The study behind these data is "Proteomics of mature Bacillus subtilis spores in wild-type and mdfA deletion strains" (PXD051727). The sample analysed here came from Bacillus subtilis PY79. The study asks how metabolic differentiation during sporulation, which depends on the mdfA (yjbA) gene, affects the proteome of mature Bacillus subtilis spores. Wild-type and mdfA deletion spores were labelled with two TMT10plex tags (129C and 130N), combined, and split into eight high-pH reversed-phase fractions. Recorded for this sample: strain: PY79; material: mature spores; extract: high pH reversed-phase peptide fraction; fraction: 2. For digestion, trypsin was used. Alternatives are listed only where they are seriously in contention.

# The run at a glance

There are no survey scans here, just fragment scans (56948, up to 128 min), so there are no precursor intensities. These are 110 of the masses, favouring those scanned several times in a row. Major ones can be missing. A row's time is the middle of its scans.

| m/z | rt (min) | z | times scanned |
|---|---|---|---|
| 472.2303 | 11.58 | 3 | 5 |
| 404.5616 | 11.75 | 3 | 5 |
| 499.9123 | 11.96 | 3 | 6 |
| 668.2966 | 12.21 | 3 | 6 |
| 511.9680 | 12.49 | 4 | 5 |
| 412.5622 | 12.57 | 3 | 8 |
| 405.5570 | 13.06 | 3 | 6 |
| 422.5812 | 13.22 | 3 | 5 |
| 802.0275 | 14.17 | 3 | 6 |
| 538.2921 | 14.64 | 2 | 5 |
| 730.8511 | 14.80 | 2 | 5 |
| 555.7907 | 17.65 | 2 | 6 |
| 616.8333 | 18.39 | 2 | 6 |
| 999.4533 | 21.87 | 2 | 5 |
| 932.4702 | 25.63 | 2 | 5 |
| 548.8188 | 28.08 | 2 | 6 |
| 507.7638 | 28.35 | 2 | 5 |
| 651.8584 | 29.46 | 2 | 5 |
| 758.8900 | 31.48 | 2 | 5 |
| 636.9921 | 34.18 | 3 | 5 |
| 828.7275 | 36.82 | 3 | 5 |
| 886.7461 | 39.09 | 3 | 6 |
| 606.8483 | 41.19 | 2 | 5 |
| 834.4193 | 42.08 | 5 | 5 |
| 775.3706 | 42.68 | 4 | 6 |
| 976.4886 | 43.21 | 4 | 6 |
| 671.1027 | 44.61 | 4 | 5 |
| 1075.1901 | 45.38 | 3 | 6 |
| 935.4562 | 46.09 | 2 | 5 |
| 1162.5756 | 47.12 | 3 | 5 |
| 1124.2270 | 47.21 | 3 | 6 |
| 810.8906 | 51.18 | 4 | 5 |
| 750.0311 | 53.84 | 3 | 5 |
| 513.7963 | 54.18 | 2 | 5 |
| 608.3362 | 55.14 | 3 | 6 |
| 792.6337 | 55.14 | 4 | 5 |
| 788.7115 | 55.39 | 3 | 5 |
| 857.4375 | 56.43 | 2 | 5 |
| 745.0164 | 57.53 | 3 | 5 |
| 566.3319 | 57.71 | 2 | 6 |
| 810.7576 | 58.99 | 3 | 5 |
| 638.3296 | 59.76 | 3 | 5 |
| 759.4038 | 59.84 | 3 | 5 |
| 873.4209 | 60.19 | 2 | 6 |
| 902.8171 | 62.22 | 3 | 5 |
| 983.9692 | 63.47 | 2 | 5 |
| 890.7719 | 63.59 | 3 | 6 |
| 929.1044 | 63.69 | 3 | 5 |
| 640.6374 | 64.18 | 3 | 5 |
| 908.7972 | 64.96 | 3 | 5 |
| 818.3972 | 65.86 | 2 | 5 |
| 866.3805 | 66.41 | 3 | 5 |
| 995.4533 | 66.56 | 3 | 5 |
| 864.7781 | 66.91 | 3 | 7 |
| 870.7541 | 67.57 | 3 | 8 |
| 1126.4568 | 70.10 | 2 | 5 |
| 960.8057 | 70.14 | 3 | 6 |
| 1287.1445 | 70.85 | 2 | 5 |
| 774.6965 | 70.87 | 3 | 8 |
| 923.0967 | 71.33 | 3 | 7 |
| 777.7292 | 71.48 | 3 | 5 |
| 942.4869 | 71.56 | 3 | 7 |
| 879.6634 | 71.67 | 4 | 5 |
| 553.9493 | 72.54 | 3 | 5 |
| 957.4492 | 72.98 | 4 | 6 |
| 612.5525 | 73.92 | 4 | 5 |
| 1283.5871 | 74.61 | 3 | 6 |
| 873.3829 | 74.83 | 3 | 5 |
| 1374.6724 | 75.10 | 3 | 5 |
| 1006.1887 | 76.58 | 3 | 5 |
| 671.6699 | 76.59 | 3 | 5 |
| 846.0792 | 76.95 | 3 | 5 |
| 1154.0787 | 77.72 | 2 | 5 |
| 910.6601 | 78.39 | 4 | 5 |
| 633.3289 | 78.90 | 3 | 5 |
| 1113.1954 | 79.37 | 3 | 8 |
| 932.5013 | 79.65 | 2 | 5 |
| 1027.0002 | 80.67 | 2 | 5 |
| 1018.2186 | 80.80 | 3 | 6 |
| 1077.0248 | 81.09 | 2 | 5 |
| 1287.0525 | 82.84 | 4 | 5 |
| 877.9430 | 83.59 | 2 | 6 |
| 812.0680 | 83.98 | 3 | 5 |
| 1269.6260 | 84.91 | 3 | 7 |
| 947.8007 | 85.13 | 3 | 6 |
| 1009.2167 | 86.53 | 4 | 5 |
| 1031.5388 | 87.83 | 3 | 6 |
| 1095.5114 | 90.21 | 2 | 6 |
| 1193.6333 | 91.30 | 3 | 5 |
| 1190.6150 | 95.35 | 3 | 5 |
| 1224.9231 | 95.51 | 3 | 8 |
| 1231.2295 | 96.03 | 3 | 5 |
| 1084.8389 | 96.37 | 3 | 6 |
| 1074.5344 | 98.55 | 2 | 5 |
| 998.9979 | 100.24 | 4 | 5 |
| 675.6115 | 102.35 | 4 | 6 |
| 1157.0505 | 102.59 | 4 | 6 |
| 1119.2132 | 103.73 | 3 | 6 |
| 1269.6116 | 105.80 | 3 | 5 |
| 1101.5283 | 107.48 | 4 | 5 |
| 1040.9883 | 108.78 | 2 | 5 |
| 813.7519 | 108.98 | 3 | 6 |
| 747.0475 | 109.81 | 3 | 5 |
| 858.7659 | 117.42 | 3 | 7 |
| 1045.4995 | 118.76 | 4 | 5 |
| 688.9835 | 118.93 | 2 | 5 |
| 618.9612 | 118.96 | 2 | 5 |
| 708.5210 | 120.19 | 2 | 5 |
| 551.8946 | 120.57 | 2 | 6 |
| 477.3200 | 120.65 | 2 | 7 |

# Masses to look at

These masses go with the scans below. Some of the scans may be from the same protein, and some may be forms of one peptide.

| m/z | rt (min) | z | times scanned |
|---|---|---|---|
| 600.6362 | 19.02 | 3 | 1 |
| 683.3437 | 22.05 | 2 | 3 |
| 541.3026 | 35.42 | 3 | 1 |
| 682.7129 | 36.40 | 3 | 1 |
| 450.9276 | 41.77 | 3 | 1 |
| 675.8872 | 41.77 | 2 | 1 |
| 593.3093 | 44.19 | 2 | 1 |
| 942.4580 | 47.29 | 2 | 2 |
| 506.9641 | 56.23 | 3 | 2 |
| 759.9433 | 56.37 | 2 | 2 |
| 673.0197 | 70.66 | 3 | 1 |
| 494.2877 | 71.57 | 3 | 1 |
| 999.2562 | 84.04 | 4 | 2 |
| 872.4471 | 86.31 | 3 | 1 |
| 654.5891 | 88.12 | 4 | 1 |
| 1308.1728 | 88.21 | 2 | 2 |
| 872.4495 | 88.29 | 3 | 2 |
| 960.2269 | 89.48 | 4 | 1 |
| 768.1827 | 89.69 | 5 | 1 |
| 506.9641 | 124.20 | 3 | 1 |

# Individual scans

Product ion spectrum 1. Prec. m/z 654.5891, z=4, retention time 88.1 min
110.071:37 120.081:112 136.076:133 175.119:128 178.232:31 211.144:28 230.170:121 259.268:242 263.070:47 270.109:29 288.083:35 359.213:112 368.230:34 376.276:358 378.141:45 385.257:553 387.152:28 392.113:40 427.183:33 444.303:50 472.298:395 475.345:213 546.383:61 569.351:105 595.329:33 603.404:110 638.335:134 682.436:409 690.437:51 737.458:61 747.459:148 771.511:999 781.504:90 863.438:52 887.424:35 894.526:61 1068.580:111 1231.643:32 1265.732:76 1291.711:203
Rank 1: [TMT6plex]-EIPIVGDDYVDM[Oxidation]EFGSGAVK[TMT6plex], secure, 99%
Assigned peaks:
120.081: imm. F
136.076: imm. Y
211.144: internal IP
230.170: cleaved tag
263.070: internal DM[Oxidation]
288.083: internal GDD
359.213: b1
376.276: y1
387.152: internal VGDD
392.113: internal DM[Oxidation]E
444.303: a2
472.298: b2
475.345: y2
546.383: y3
569.351: b3
603.404: y4
682.436: b4
690.437: y5
747.459: y6
781.504: b5
894.526: y7
1068.580: b8
1231.643: b9

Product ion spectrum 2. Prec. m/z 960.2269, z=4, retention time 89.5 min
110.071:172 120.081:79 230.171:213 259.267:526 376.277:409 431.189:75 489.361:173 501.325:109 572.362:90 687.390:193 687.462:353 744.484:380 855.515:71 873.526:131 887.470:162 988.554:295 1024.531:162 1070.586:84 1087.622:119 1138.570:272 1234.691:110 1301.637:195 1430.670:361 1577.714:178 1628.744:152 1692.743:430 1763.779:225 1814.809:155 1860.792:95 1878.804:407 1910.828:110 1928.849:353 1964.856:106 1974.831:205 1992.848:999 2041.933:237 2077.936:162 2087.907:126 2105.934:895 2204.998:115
Rank 1: [TMT6plex]-SAIAN[Deamidated]AEHNYEM[Oxidation]DAN[Deamidated]NLVISQAFVDEGPTLK[TMT6plex], uncertain, 60%; [TMT6plex]-SAIAN[Deamidated]AEHNYEM[Oxidation]DANN[Deamidated]LVISQAFVDEGPTLK[TMT6plex], outside chance, 35%
The doubt is over which residue is modified.
Assigned peaks (first sequence):
110.071: imm. H
120.081: imm. F
230.171: cleaved tag
376.277: y1
489.361: y2
501.325: b3
572.362: b4
687.390: b5
687.462: y4
744.484: y5
855.515: y6-H2O
873.526: y6
887.470: b7
988.554: y7
1024.531: b8
1087.622: y8
1138.570: b9
1234.691: y9
1301.637: b10
1430.670: b11
1577.714: b12
1628.744: b13-CH4SO
1692.743: b13
1763.779: b14
1814.809: b15-CH4SO
1860.792: b15-H2O
1878.804: b15
1928.849: b16-CH4SO
1964.856: a16
1974.831: b16-H2O
1992.848: b16
2041.933: b17-CH4SO
2077.936: a17
2087.907: b17-H2O
2105.934: b17
2204.998: b18

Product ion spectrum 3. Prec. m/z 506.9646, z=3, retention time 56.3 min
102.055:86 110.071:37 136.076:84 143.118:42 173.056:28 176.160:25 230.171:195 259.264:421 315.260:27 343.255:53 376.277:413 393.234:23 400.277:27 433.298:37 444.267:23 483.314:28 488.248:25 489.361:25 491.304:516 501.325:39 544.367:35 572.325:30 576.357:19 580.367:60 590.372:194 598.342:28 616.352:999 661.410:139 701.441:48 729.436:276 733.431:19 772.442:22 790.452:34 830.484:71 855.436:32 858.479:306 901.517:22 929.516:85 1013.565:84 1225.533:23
Rank 1: [TMT6plex]-IGTDIEAVDK[TMT6plex], secure, 99%
Assigned peaks:
102.055: imm. E
230.171: cleaved tag
315.260: a1
343.255: b1
376.277: y1
400.277: b2
483.314: b3-H2O
491.304: y2
501.325: b3
590.372: y3
598.342: b4-H2O
616.352: b4
661.410: y4
701.441: a5
729.436: b5
772.442: y5-H2O
790.452: y5
830.484: a6
858.479: b6
901.517: a7
929.516: b7

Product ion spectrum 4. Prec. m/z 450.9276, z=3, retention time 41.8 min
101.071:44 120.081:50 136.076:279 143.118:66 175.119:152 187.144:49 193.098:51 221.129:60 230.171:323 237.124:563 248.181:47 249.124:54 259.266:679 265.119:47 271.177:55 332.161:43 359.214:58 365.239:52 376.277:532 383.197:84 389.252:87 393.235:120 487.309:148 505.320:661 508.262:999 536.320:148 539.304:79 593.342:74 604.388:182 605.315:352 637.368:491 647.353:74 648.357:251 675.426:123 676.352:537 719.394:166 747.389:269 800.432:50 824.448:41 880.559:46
Rank 1: [TMT6plex]-YDPAAVEK[TMT6plex], secure, 99%
Assigned peaks:
136.076: imm. Y
230.171: cleaved tag
365.239: a1
376.277: y1
393.235: b1
487.309: y2-H2O
505.320: y2
508.262: b2
604.388: y3
605.315: b3
648.357: a4
675.426: y4
676.352: b4
719.394: a5
747.389: b5

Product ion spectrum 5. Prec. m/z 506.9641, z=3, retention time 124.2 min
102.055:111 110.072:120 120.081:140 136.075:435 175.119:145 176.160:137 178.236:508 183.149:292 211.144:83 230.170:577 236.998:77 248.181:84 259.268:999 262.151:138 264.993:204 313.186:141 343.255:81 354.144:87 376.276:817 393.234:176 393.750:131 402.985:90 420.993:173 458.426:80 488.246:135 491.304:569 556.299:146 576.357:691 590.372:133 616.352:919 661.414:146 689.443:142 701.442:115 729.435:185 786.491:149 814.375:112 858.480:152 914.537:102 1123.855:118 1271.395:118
The same precursor as scan 3, but 68 min later. Shared peaks include that scan's b1, b4, b5, b6, y1, y2, y3 and y4.
Rank 1: [TMT6plex]-IGTDIEAVDK[TMT6plex], secure, 99%
Assigned peaks:
102.055: imm. E
230.170: cleaved tag
343.255: b1
376.276: y1
491.304: y2
590.372: y3
616.352: b4
661.414: y4
701.442: a5
729.435: b5
858.480: b6

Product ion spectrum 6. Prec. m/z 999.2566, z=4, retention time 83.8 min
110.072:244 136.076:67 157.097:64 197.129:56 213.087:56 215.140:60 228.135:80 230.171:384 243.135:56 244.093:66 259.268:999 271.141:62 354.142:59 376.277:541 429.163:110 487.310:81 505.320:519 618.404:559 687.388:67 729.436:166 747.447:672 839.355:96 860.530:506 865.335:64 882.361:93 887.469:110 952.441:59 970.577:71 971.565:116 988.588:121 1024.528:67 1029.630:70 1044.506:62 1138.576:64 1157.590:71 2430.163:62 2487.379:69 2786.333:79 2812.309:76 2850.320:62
Rank 1: [TMT6plex]-SAIAN[Deamidated]AEHNYEM[Oxidation]DANNLVISQAFVDEGPTLK[TMT6plex]R picked at isotope +1, uncertain, 45%; [TMT6plex]-SAIAN[Deamidated]AEHNYEM[Oxidation]DAN[Deamidated]NLVISQAFVDEGPTLK[TMT6plex]R, outside chance, 5%; [TMT6plex]-SAIAN[Deamidated]AEHNYEM[Oxidation]DANN[Deamidated]LVISQAFVDEGPTLK[TMT6plex]R, outside chance, 5%; other, uncertain, 45%
Assigned peaks (first sequence):
110.072: imm. H
136.076: imm. Y
230.171: cleaved tag
687.388: b5
887.469: b7
1024.528: b8
1029.630: y7
1138.576: b9

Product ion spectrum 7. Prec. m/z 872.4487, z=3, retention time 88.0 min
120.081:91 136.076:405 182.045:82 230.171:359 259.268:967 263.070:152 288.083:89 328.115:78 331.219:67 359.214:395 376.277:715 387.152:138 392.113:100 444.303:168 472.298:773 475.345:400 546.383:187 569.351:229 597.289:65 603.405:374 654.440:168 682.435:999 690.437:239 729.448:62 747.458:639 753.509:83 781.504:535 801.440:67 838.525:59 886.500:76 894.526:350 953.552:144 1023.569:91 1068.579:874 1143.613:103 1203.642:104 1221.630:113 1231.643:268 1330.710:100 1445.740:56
The same neutral mass as scan 1, in a different charge state and at about the same time. The peaks in common include that scan's b9, y1, y2, y3, y4, y5, y6 and y7.
Rank 1: [TMT6plex]-EIPIVGDDYVDM[Oxidation]EFGSGAVK[TMT6plex], secure, 99%
Assigned peaks:
120.081: imm. F
136.076: imm. Y
230.171: cleaved tag
263.070: internal DM[Oxidation]
288.083: internal GDD
331.219: a1
359.214: b1
376.277: y1
387.152: internal VGDD
392.113: internal DM[Oxidation]E
444.303: a2
472.298: b2
475.345: y2
546.383: y3
569.351: b3
597.289: internal PIVGDD
603.405: y4
654.440: a4
682.435: b4
690.437: y5
729.448: y6-H2O
747.458: y6
753.509: a5
781.504: b5
838.525: b6
894.526: y7
953.552: b7
1023.569: y8
1068.579: b8
1203.642: a9
1221.630: y10-CH4SO
1231.643: b9
1330.710: b10
1445.740: b11

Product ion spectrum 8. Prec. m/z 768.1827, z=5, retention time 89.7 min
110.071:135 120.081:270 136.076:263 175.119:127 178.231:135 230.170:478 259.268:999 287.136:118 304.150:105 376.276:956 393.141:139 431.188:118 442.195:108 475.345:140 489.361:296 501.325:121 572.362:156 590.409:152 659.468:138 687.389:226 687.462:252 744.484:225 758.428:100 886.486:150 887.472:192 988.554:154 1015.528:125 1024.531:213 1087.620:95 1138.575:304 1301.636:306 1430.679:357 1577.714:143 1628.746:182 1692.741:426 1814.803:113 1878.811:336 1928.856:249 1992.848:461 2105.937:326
Rank 1: [TMT6plex]-SAIAN[Deamidated]AEHNYEM[Oxidation]DANNLVISQAFVDEGPTLK[TMT6plex], secure, 99%
Assigned peaks:
110.071: imm. H
120.081: imm. F
136.076: imm. Y
230.170: cleaved tag
287.136: internal SQA
376.276: y1
489.361: y2
501.325: b3
572.362: b4
590.409: y3
687.389: b5
687.462: y4
744.484: y5
758.428: b6
887.472: b7
988.554: y7
1024.531: b8
1087.620: y8
1138.575: b9
1301.636: b10
1430.679: b11
1577.714: b12
1628.746: b13-CH4SO
1692.741: b13

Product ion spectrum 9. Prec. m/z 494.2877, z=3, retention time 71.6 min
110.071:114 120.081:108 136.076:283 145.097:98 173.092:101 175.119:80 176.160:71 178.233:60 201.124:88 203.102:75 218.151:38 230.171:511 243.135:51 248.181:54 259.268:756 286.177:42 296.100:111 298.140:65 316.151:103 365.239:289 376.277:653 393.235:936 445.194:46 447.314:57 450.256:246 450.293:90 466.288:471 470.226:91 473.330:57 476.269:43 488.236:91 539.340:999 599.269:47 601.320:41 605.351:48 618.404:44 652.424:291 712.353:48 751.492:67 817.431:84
Rank 1: TALSDIEVIYK[TMT6plex], secure, 99%
Assigned peaks:
136.076: imm. Y
145.097: a2
173.092: b2
230.171: cleaved tag
286.177: b3
298.140: internal LSD-H2O
316.151: internal LSD
376.277: y1
445.194: internal SDIE
470.226: b5-H2O
488.236: b5
539.340: y2
601.320: b6
652.424: y3
712.353: b7-H2O
751.492: y4

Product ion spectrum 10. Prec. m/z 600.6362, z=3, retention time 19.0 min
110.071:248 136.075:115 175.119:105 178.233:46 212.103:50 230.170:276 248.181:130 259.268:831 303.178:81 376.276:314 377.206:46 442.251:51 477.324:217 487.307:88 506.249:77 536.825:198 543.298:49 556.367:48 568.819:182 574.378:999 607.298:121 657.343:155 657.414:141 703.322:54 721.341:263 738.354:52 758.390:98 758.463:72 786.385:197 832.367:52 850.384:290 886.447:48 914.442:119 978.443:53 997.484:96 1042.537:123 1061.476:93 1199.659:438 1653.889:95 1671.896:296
Rank 1: [TMT6plex]-M[Oxidation]ETNEQTM[Oxidation]PTK[TMT6plex], secure, 99%
Assigned peaks:
230.170: cleaved tag
376.276: y1
377.206: b1
442.251: b2-CH4SO
477.324: y2
506.249: b2
543.298: b3-CH4SO
556.367: y3-H2O
574.378: y3
607.298: b3
657.343: b4-CH4SO
657.414: y4-CH4SO
721.341: b4
758.463: y5-CH4SO
786.385: b5-CH4SO
832.367: b5-H2O
850.384: b5
914.442: b6-CH4SO
978.443: b6
1061.476: b7-H2O

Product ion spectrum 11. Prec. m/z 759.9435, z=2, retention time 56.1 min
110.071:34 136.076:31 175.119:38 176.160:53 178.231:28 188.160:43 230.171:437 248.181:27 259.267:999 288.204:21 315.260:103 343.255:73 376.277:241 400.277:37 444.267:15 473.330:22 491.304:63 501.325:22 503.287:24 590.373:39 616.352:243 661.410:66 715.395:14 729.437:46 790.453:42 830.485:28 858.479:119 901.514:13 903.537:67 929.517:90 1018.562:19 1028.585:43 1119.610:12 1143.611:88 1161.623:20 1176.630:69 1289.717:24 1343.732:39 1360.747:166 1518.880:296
Same neutral mass as scan 3, at another charge and at about the same time. Shared peaks include scan 3's b5, b6, b7, y1, y2, y3, y4 and y5.
Rank 1: [TMT6plex]-IGTDIEAVDK[TMT6plex], secure, 99%
Assigned peaks:
230.171: cleaved tag
315.260: a1
343.255: b1
376.277: y1
400.277: b2
473.330: a3
491.304: y2
501.325: b3
590.373: y3
616.352: b4
661.410: y4
729.437: b5
790.453: y5
830.485: a6
858.479: b6
903.537: y6
929.517: b7
1018.562: y7
1028.585: b8
1119.610: y8
1143.611: b9
1176.630: y9
1518.880: parent

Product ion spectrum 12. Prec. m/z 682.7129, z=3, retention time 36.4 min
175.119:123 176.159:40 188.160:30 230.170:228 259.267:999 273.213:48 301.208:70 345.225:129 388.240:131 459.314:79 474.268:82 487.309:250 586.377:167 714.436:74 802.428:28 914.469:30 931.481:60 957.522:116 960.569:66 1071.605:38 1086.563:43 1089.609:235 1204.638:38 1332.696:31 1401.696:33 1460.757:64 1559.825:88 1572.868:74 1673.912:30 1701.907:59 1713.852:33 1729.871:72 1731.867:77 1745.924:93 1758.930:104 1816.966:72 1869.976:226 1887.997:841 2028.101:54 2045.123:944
Rank 1: [TMT6plex]-ASVVQQDEK[TMT6plex]EEGIR, secure, 99%
Assigned peaks:
175.119: y1
230.170: cleaved tag
273.213: a1
301.208: b1
345.225: y3
388.240: b2
459.314: a3
474.268: y4
487.309: b3
586.377: b4
714.436: b5
957.522: b7
960.569: y6
1071.605: y7-H2O
1086.563: b8
1089.609: y7
1204.638: y8
1332.696: y9
1460.757: y10
1559.825: y11
1572.868: b10
1673.912: a11
1701.907: b11
1745.924: y13
1758.930: b12

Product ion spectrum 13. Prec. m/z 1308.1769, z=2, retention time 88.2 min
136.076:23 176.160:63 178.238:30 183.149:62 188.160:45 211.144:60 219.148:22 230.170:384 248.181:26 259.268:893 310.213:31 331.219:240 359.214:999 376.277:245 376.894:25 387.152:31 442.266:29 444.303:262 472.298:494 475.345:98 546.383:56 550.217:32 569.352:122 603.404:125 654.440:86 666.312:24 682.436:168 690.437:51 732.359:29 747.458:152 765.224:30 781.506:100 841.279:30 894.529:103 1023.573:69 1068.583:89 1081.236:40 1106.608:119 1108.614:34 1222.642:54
The same neutral mass as scan 1, in a different charge state and at about the same time. Recurring here: scan 1's b8, y1, y2, y3, y4, y5, y6 and y7.
Rank 1: [TMT6plex]-EIPIVGDDYVDM[Oxidation]EFGSGAVK[TMT6plex], probable, 90%
Assigned peaks:
136.076: imm. Y
183.149: internal IP-CO
211.144: internal IP
230.170: cleaved tag
310.213: internal PIV
331.219: a1
359.214: b1
376.277: y1
387.152: internal VGDD
444.303: a2
472.298: b2
475.345: y2
546.383: y3
569.352: b3
603.404: y4
654.440: a4
682.436: b4
690.437: y5
747.458: y6
781.506: b5
894.529: y7
1023.573: y8
1068.583: b8
1106.608: y9-CH4SO

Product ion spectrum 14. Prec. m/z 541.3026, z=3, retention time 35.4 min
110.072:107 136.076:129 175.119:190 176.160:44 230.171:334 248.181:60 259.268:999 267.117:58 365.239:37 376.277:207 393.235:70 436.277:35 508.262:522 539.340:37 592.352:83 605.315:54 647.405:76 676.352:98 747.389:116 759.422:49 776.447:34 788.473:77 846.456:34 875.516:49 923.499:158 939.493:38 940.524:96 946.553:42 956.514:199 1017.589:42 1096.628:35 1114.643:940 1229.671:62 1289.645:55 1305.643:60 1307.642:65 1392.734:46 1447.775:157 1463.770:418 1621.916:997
Relative to scan 4, this peptide measures about 271.12 Da heavier. Recurring here: that scan's b1, b2, b3, b4 and b5. Shifted by that mass: scan 4's y1 to 647.405 (y3 here), y2 to 776.447 (y4 here), y3 to 875.516 (y5 here), y4 to 946.553 (y6 here).
Rank 1: [TMT6plex]-YDPAAVEK[TMT6plex]DR, secure, 99%
Assigned peaks:
136.076: imm. Y
175.119: y1
230.171: cleaved tag
365.239: a1
393.235: b1
508.262: b2
605.315: b3
647.405: y3
676.352: b4
747.389: b5
759.422: y4-NH3
776.447: y4
846.456: b6
875.516: y5
946.553: y6
1017.589: y7
1096.628: y8-H2O
1114.643: y8
1229.671: y9
1447.775: b9

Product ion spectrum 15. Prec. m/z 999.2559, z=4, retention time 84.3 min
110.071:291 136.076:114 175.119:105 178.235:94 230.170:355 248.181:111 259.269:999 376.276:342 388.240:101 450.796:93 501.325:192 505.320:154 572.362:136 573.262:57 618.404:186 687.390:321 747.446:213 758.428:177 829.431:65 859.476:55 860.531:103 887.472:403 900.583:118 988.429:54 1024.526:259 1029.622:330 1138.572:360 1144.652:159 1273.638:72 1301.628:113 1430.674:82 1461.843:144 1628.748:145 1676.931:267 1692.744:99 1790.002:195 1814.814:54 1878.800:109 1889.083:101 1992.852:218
Compared with scan 8, the neutral mass is about 157.12 Da heavier. Shared peaks include that scan's b5, b6, b7, b8, b9, b10, b11 and b13.
Rank 1: [TMT6plex]-SAIAN[Deamidated]AEHNYEM[Oxidation]DAN[Deamidated]NLVISQAFVDEGPTLK[TMT6plex]R, uncertain, 60%; [TMT6plex]-SAIAN[Deamidated]AEHNYEM[Oxidation]DANN[Deamidated]LVISQAFVDEGPTLK[TMT6plex]R, outside chance, 20%; [TMT6plex]-SAIAN[Deamidated]AEHNYEM[Oxidation]DANNLVISQAFVDEGPTLK[TMT6plex]R picked at isotope +1, outside chance, 15%
Assigned peaks (first sequence):
110.071: imm. H
136.076: imm. Y
175.119: y1
230.170: cleaved tag
388.240: b2
450.796: y6++
501.325: b3
572.362: b4
687.390: b5
758.428: b6
859.476: a7
887.472: b7
900.583: y6
1024.526: b8
1029.622: y7
1138.572: b9
1144.652: y8
1273.638: a10
1301.628: b10
1430.674: b11
1461.843: y11
1628.748: b13-CH4SO
1676.931: y13
1692.744: b13
1790.002: y14
1814.814: b15-CH4SO
1878.800: b15
1889.083: y15
1992.852: b16

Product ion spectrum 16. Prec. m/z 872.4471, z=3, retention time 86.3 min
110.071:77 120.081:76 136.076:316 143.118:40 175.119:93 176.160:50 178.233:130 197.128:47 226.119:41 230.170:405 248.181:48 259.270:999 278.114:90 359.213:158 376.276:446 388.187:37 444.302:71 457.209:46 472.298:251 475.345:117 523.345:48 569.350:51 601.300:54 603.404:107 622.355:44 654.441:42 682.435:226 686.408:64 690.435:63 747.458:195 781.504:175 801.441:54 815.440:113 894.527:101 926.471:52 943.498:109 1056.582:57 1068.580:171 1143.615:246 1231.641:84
The same precursor as scan 7, but 2 min earlier. The peaks in common include scan 7's b8, b9, y1, y2, y4, y5, y6 and y7.
Rank 1: [TMT6plex]-EIPIVGDDYVDM[Oxidation]EFGSGAVK[TMT6plex], secure, 99%
Assigned peaks:
120.081: imm. F
136.076: imm. Y
230.170: cleaved tag
359.213: b1
376.276: y1
444.302: a2
472.298: b2
475.345: y2
569.350: b3
603.404: y4
654.441: a4
682.435: b4
690.435: y5
747.458: y6
781.504: b5
894.527: y7
1068.580: b8
1231.641: b9

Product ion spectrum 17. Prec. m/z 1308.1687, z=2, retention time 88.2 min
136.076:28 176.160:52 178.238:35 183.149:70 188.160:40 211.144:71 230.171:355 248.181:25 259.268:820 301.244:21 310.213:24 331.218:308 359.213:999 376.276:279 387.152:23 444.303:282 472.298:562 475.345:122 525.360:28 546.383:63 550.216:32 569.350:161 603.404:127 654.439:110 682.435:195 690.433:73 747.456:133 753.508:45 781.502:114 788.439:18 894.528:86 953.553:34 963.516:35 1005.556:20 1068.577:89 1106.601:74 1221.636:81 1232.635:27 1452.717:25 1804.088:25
Same neutral mass as scan 7, at another charge and at about the same time. Shared peaks include scan 7's b8, y1, y2, y3, y4, y5, y6 and y7.
Rank 1: [TMT6plex]-EIPIVGDDYVDM[Oxidation]EFGSGAVK[TMT6plex], secure, 99%
Assigned peaks:
136.076: imm. Y
183.149: internal IP-CO
211.144: internal IP
230.171: cleaved tag
310.213: internal PIV
331.218: a1
359.213: b1
376.276: y1
387.152: internal VGDD
444.303: a2
472.298: b2
475.345: y2
546.383: y3
569.350: b3
603.404: y4
654.439: a4
682.435: b4
690.433: y5
747.456: y6
753.508: a5
781.502: b5
894.528: y7
953.553: b7
1005.556: y8-H2O
1068.577: b8
1106.601: y9-CH4SO
1221.636: y10-CH4SO

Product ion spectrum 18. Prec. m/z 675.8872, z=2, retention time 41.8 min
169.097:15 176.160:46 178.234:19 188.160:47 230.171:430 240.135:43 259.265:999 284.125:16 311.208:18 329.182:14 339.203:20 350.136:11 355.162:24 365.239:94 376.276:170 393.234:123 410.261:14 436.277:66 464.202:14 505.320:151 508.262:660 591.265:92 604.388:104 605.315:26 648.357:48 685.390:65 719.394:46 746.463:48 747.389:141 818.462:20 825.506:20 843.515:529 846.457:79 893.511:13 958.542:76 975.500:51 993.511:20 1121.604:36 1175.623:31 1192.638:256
Same neutral mass as scan 4, at another charge and at about the same time. Shared peaks include that scan's b1, b2, b3, b5, y1, y2 and y3.
Rank 1: [TMT6plex]-YDPAAVEK[TMT6plex], secure, 99%
Assigned peaks:
169.097: internal PA
230.171: cleaved tag
240.135: internal PAA
284.125: internal DPA
339.203: internal PAAV
355.162: internal DPAA
365.239: a1
376.276: y1
393.234: b1
505.320: y2
508.262: b2
604.388: y3
605.315: b3
719.394: a5
746.463: y5
747.389: b5
818.462: a6
825.506: y6-H2O
843.515: y6
846.457: b6
958.542: y7
975.500: b7

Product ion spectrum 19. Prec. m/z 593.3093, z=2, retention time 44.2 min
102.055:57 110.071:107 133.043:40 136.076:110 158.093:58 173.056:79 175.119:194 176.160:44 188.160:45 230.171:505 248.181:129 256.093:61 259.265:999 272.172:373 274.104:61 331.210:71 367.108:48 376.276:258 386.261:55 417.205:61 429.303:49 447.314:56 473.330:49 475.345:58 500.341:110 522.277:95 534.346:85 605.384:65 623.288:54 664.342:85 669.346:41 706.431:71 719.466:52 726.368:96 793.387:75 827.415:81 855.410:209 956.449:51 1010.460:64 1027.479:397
Rank 1: [TMT6plex]-YEFGEVGR, secure, 99%
Assigned peaks:
102.055: imm. E
136.076: imm. Y
158.093: y1-NH3
175.119: y1
230.171: cleaved tag
331.210: y3
522.277: b2
664.342: y6
669.346: b3
726.368: b4
793.387: y7
827.415: a5
855.410: b5

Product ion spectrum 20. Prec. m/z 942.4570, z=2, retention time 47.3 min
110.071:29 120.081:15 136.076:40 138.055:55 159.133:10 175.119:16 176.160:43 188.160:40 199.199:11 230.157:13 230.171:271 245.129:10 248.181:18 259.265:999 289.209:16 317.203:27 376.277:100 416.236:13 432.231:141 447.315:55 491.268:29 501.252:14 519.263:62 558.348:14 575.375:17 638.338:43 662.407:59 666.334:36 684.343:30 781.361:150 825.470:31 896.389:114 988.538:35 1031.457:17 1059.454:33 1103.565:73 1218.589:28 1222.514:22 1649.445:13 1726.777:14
Rank 1: [TMT6plex]-SDSFN[Deamidated]DYYSQAK[TMT6plex], secure, 99%
Assigned peaks:
120.081: imm. F
136.076: imm. Y
230.171: cleaved tag
289.209: a1
317.203: b1
376.277: y1
432.231: b2
447.315: y2
491.268: a3
501.252: b3-H2O
519.263: b3
558.348: y3-NH3
575.375: y3
638.338: a4
662.407: y4
666.334: b4
781.361: b5
825.470: y5
896.389: b6
988.538: y6
1031.457: a7
1059.454: b7
1103.565: y7
1218.589: y8
1222.514: b8

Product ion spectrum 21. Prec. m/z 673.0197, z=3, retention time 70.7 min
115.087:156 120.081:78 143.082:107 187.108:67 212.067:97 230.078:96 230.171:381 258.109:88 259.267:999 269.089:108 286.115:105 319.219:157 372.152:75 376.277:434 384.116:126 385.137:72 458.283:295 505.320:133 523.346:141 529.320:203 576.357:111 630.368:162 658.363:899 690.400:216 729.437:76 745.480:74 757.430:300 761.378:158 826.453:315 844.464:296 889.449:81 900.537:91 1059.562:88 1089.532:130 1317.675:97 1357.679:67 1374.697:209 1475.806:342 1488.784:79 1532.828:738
Rank 1: [TMT6plex]-DITSDQLN[Deamidated]DM[Oxidation]IFK[TMT6plex] picked at isotope +2, favoured, 65%; other, outside chance, 35%
Assigned peaks:
120.081: imm. F
230.171: cleaved tag
376.277: y1
458.283: b2
523.346: y2
889.449: b6

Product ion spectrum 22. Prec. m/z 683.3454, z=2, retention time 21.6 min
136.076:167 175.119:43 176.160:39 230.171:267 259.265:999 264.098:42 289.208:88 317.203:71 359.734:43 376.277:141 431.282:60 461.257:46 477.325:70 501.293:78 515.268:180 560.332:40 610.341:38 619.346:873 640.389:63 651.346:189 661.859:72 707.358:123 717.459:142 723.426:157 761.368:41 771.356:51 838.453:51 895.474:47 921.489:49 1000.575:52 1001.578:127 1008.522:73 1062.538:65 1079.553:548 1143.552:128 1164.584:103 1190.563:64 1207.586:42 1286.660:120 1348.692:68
Rank 1: [TMT6plex]-SM[Oxidation]DM[Oxidation]YTK[TMT6plex], probable, 90%
Assigned peaks:
136.076: imm. Y
230.171: cleaved tag
289.208: a1
317.203: b1
376.277: y1
477.325: y2
515.268: b3-CH4SO
640.389: y3
651.346: parent-CH4SO++
723.426: y4-CH4SO
838.453: y5-CH4SO

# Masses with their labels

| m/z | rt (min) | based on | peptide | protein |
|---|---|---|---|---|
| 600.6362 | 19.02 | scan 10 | [TMT6plex]-M[Oxidation]ETNEQTM[Oxidation]PTK[TMT6plex] | valS |
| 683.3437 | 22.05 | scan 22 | [TMT6plex]-SM[Oxidation]DM[Oxidation]YTK[TMT6plex] | aroB |
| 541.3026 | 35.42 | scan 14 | [TMT6plex]-YDPAAVEK[TMT6plex]DR | valS |
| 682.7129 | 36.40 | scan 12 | [TMT6plex]-ASVVQQDEK[TMT6plex]EEGIR | aroB |
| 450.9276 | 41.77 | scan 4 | [TMT6plex]-YDPAAVEK[TMT6plex] | valS |
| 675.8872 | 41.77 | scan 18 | [TMT6plex]-YDPAAVEK[TMT6plex] | valS |
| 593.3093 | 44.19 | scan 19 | [TMT6plex]-YEFGEVGR | valS |
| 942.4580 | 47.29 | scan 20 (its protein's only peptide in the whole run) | [TMT6plex]-SDSFN[Deamidated]DYYSQAK[TMT6plex] | katE (rests on one peptide) |
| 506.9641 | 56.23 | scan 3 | [TMT6plex]-IGTDIEAVDK[TMT6plex] | valS |
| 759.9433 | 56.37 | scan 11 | [TMT6plex]-IGTDIEAVDK[TMT6plex] | valS |
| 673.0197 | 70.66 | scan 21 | [TMT6plex]-DITSDQLN[Deamidated]DM[Oxidation]IFK[TMT6plex] picked at isotope +2 (uncertain) | aroB, if the peptide is right |
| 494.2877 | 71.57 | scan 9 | TALSDIEVIYK[TMT6plex] | valS |
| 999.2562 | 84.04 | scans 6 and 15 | [TMT6plex]-SAIAN[Deamidated]AEHNYEM[Oxidation]DAN[Deamidated]NLVISQAFVDEGPTLK[TMT6plex]R (modification uncertain) | rplV |
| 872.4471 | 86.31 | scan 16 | [TMT6plex]-EIPIVGDDYVDM[Oxidation]EFGSGAVK[TMT6plex] | valS |
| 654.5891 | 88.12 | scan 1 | [TMT6plex]-EIPIVGDDYVDM[Oxidation]EFGSGAVK[TMT6plex] | valS |
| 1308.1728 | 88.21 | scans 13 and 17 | [TMT6plex]-EIPIVGDDYVDM[Oxidation]EFGSGAVK[TMT6plex] | valS |
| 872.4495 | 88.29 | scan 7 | [TMT6plex]-EIPIVGDDYVDM[Oxidation]EFGSGAVK[TMT6plex] | valS |
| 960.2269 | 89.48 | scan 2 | [TMT6plex]-SAIAN[Deamidated]AEHNYEM[Oxidation]DAN[Deamidated]NLVISQAFVDEGPTLK[TMT6plex] (site uncertain) | rplV |
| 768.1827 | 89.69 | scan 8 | [TMT6plex]-SAIAN[Deamidated]AEHNYEM[Oxidation]DANNLVISQAFVDEGPTLK[TMT6plex] | rplV |
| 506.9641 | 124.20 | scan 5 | [TMT6plex]-IGTDIEAVDK[TMT6plex] | valS |

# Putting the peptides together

- Scans 1, 3, 4, 5, 7, 9, 10, 11, 13, 14, 16, 17, 18 and 19: 7 peptides of Valine--tRNA ligase (valS, Q05873). These scans cover residues 1-21, 187-197, 258-277, 629-636 and 785-794 of its 880 residues.
- Scans 2, 8 and 15: 2 peptides of Large ribosomal subunit protein uL22 (rplV, P42060). These scans cover residues 53-84 of its 113 residues. Scan 6 may belong here too.
- Scans 12 and 22: 2 peptides of 3-dehydroquinate synthase (aroB, A3F3H1). These scans cover residues 78-84 and 226-239 of its 362 residues. Scan 21 may belong here too.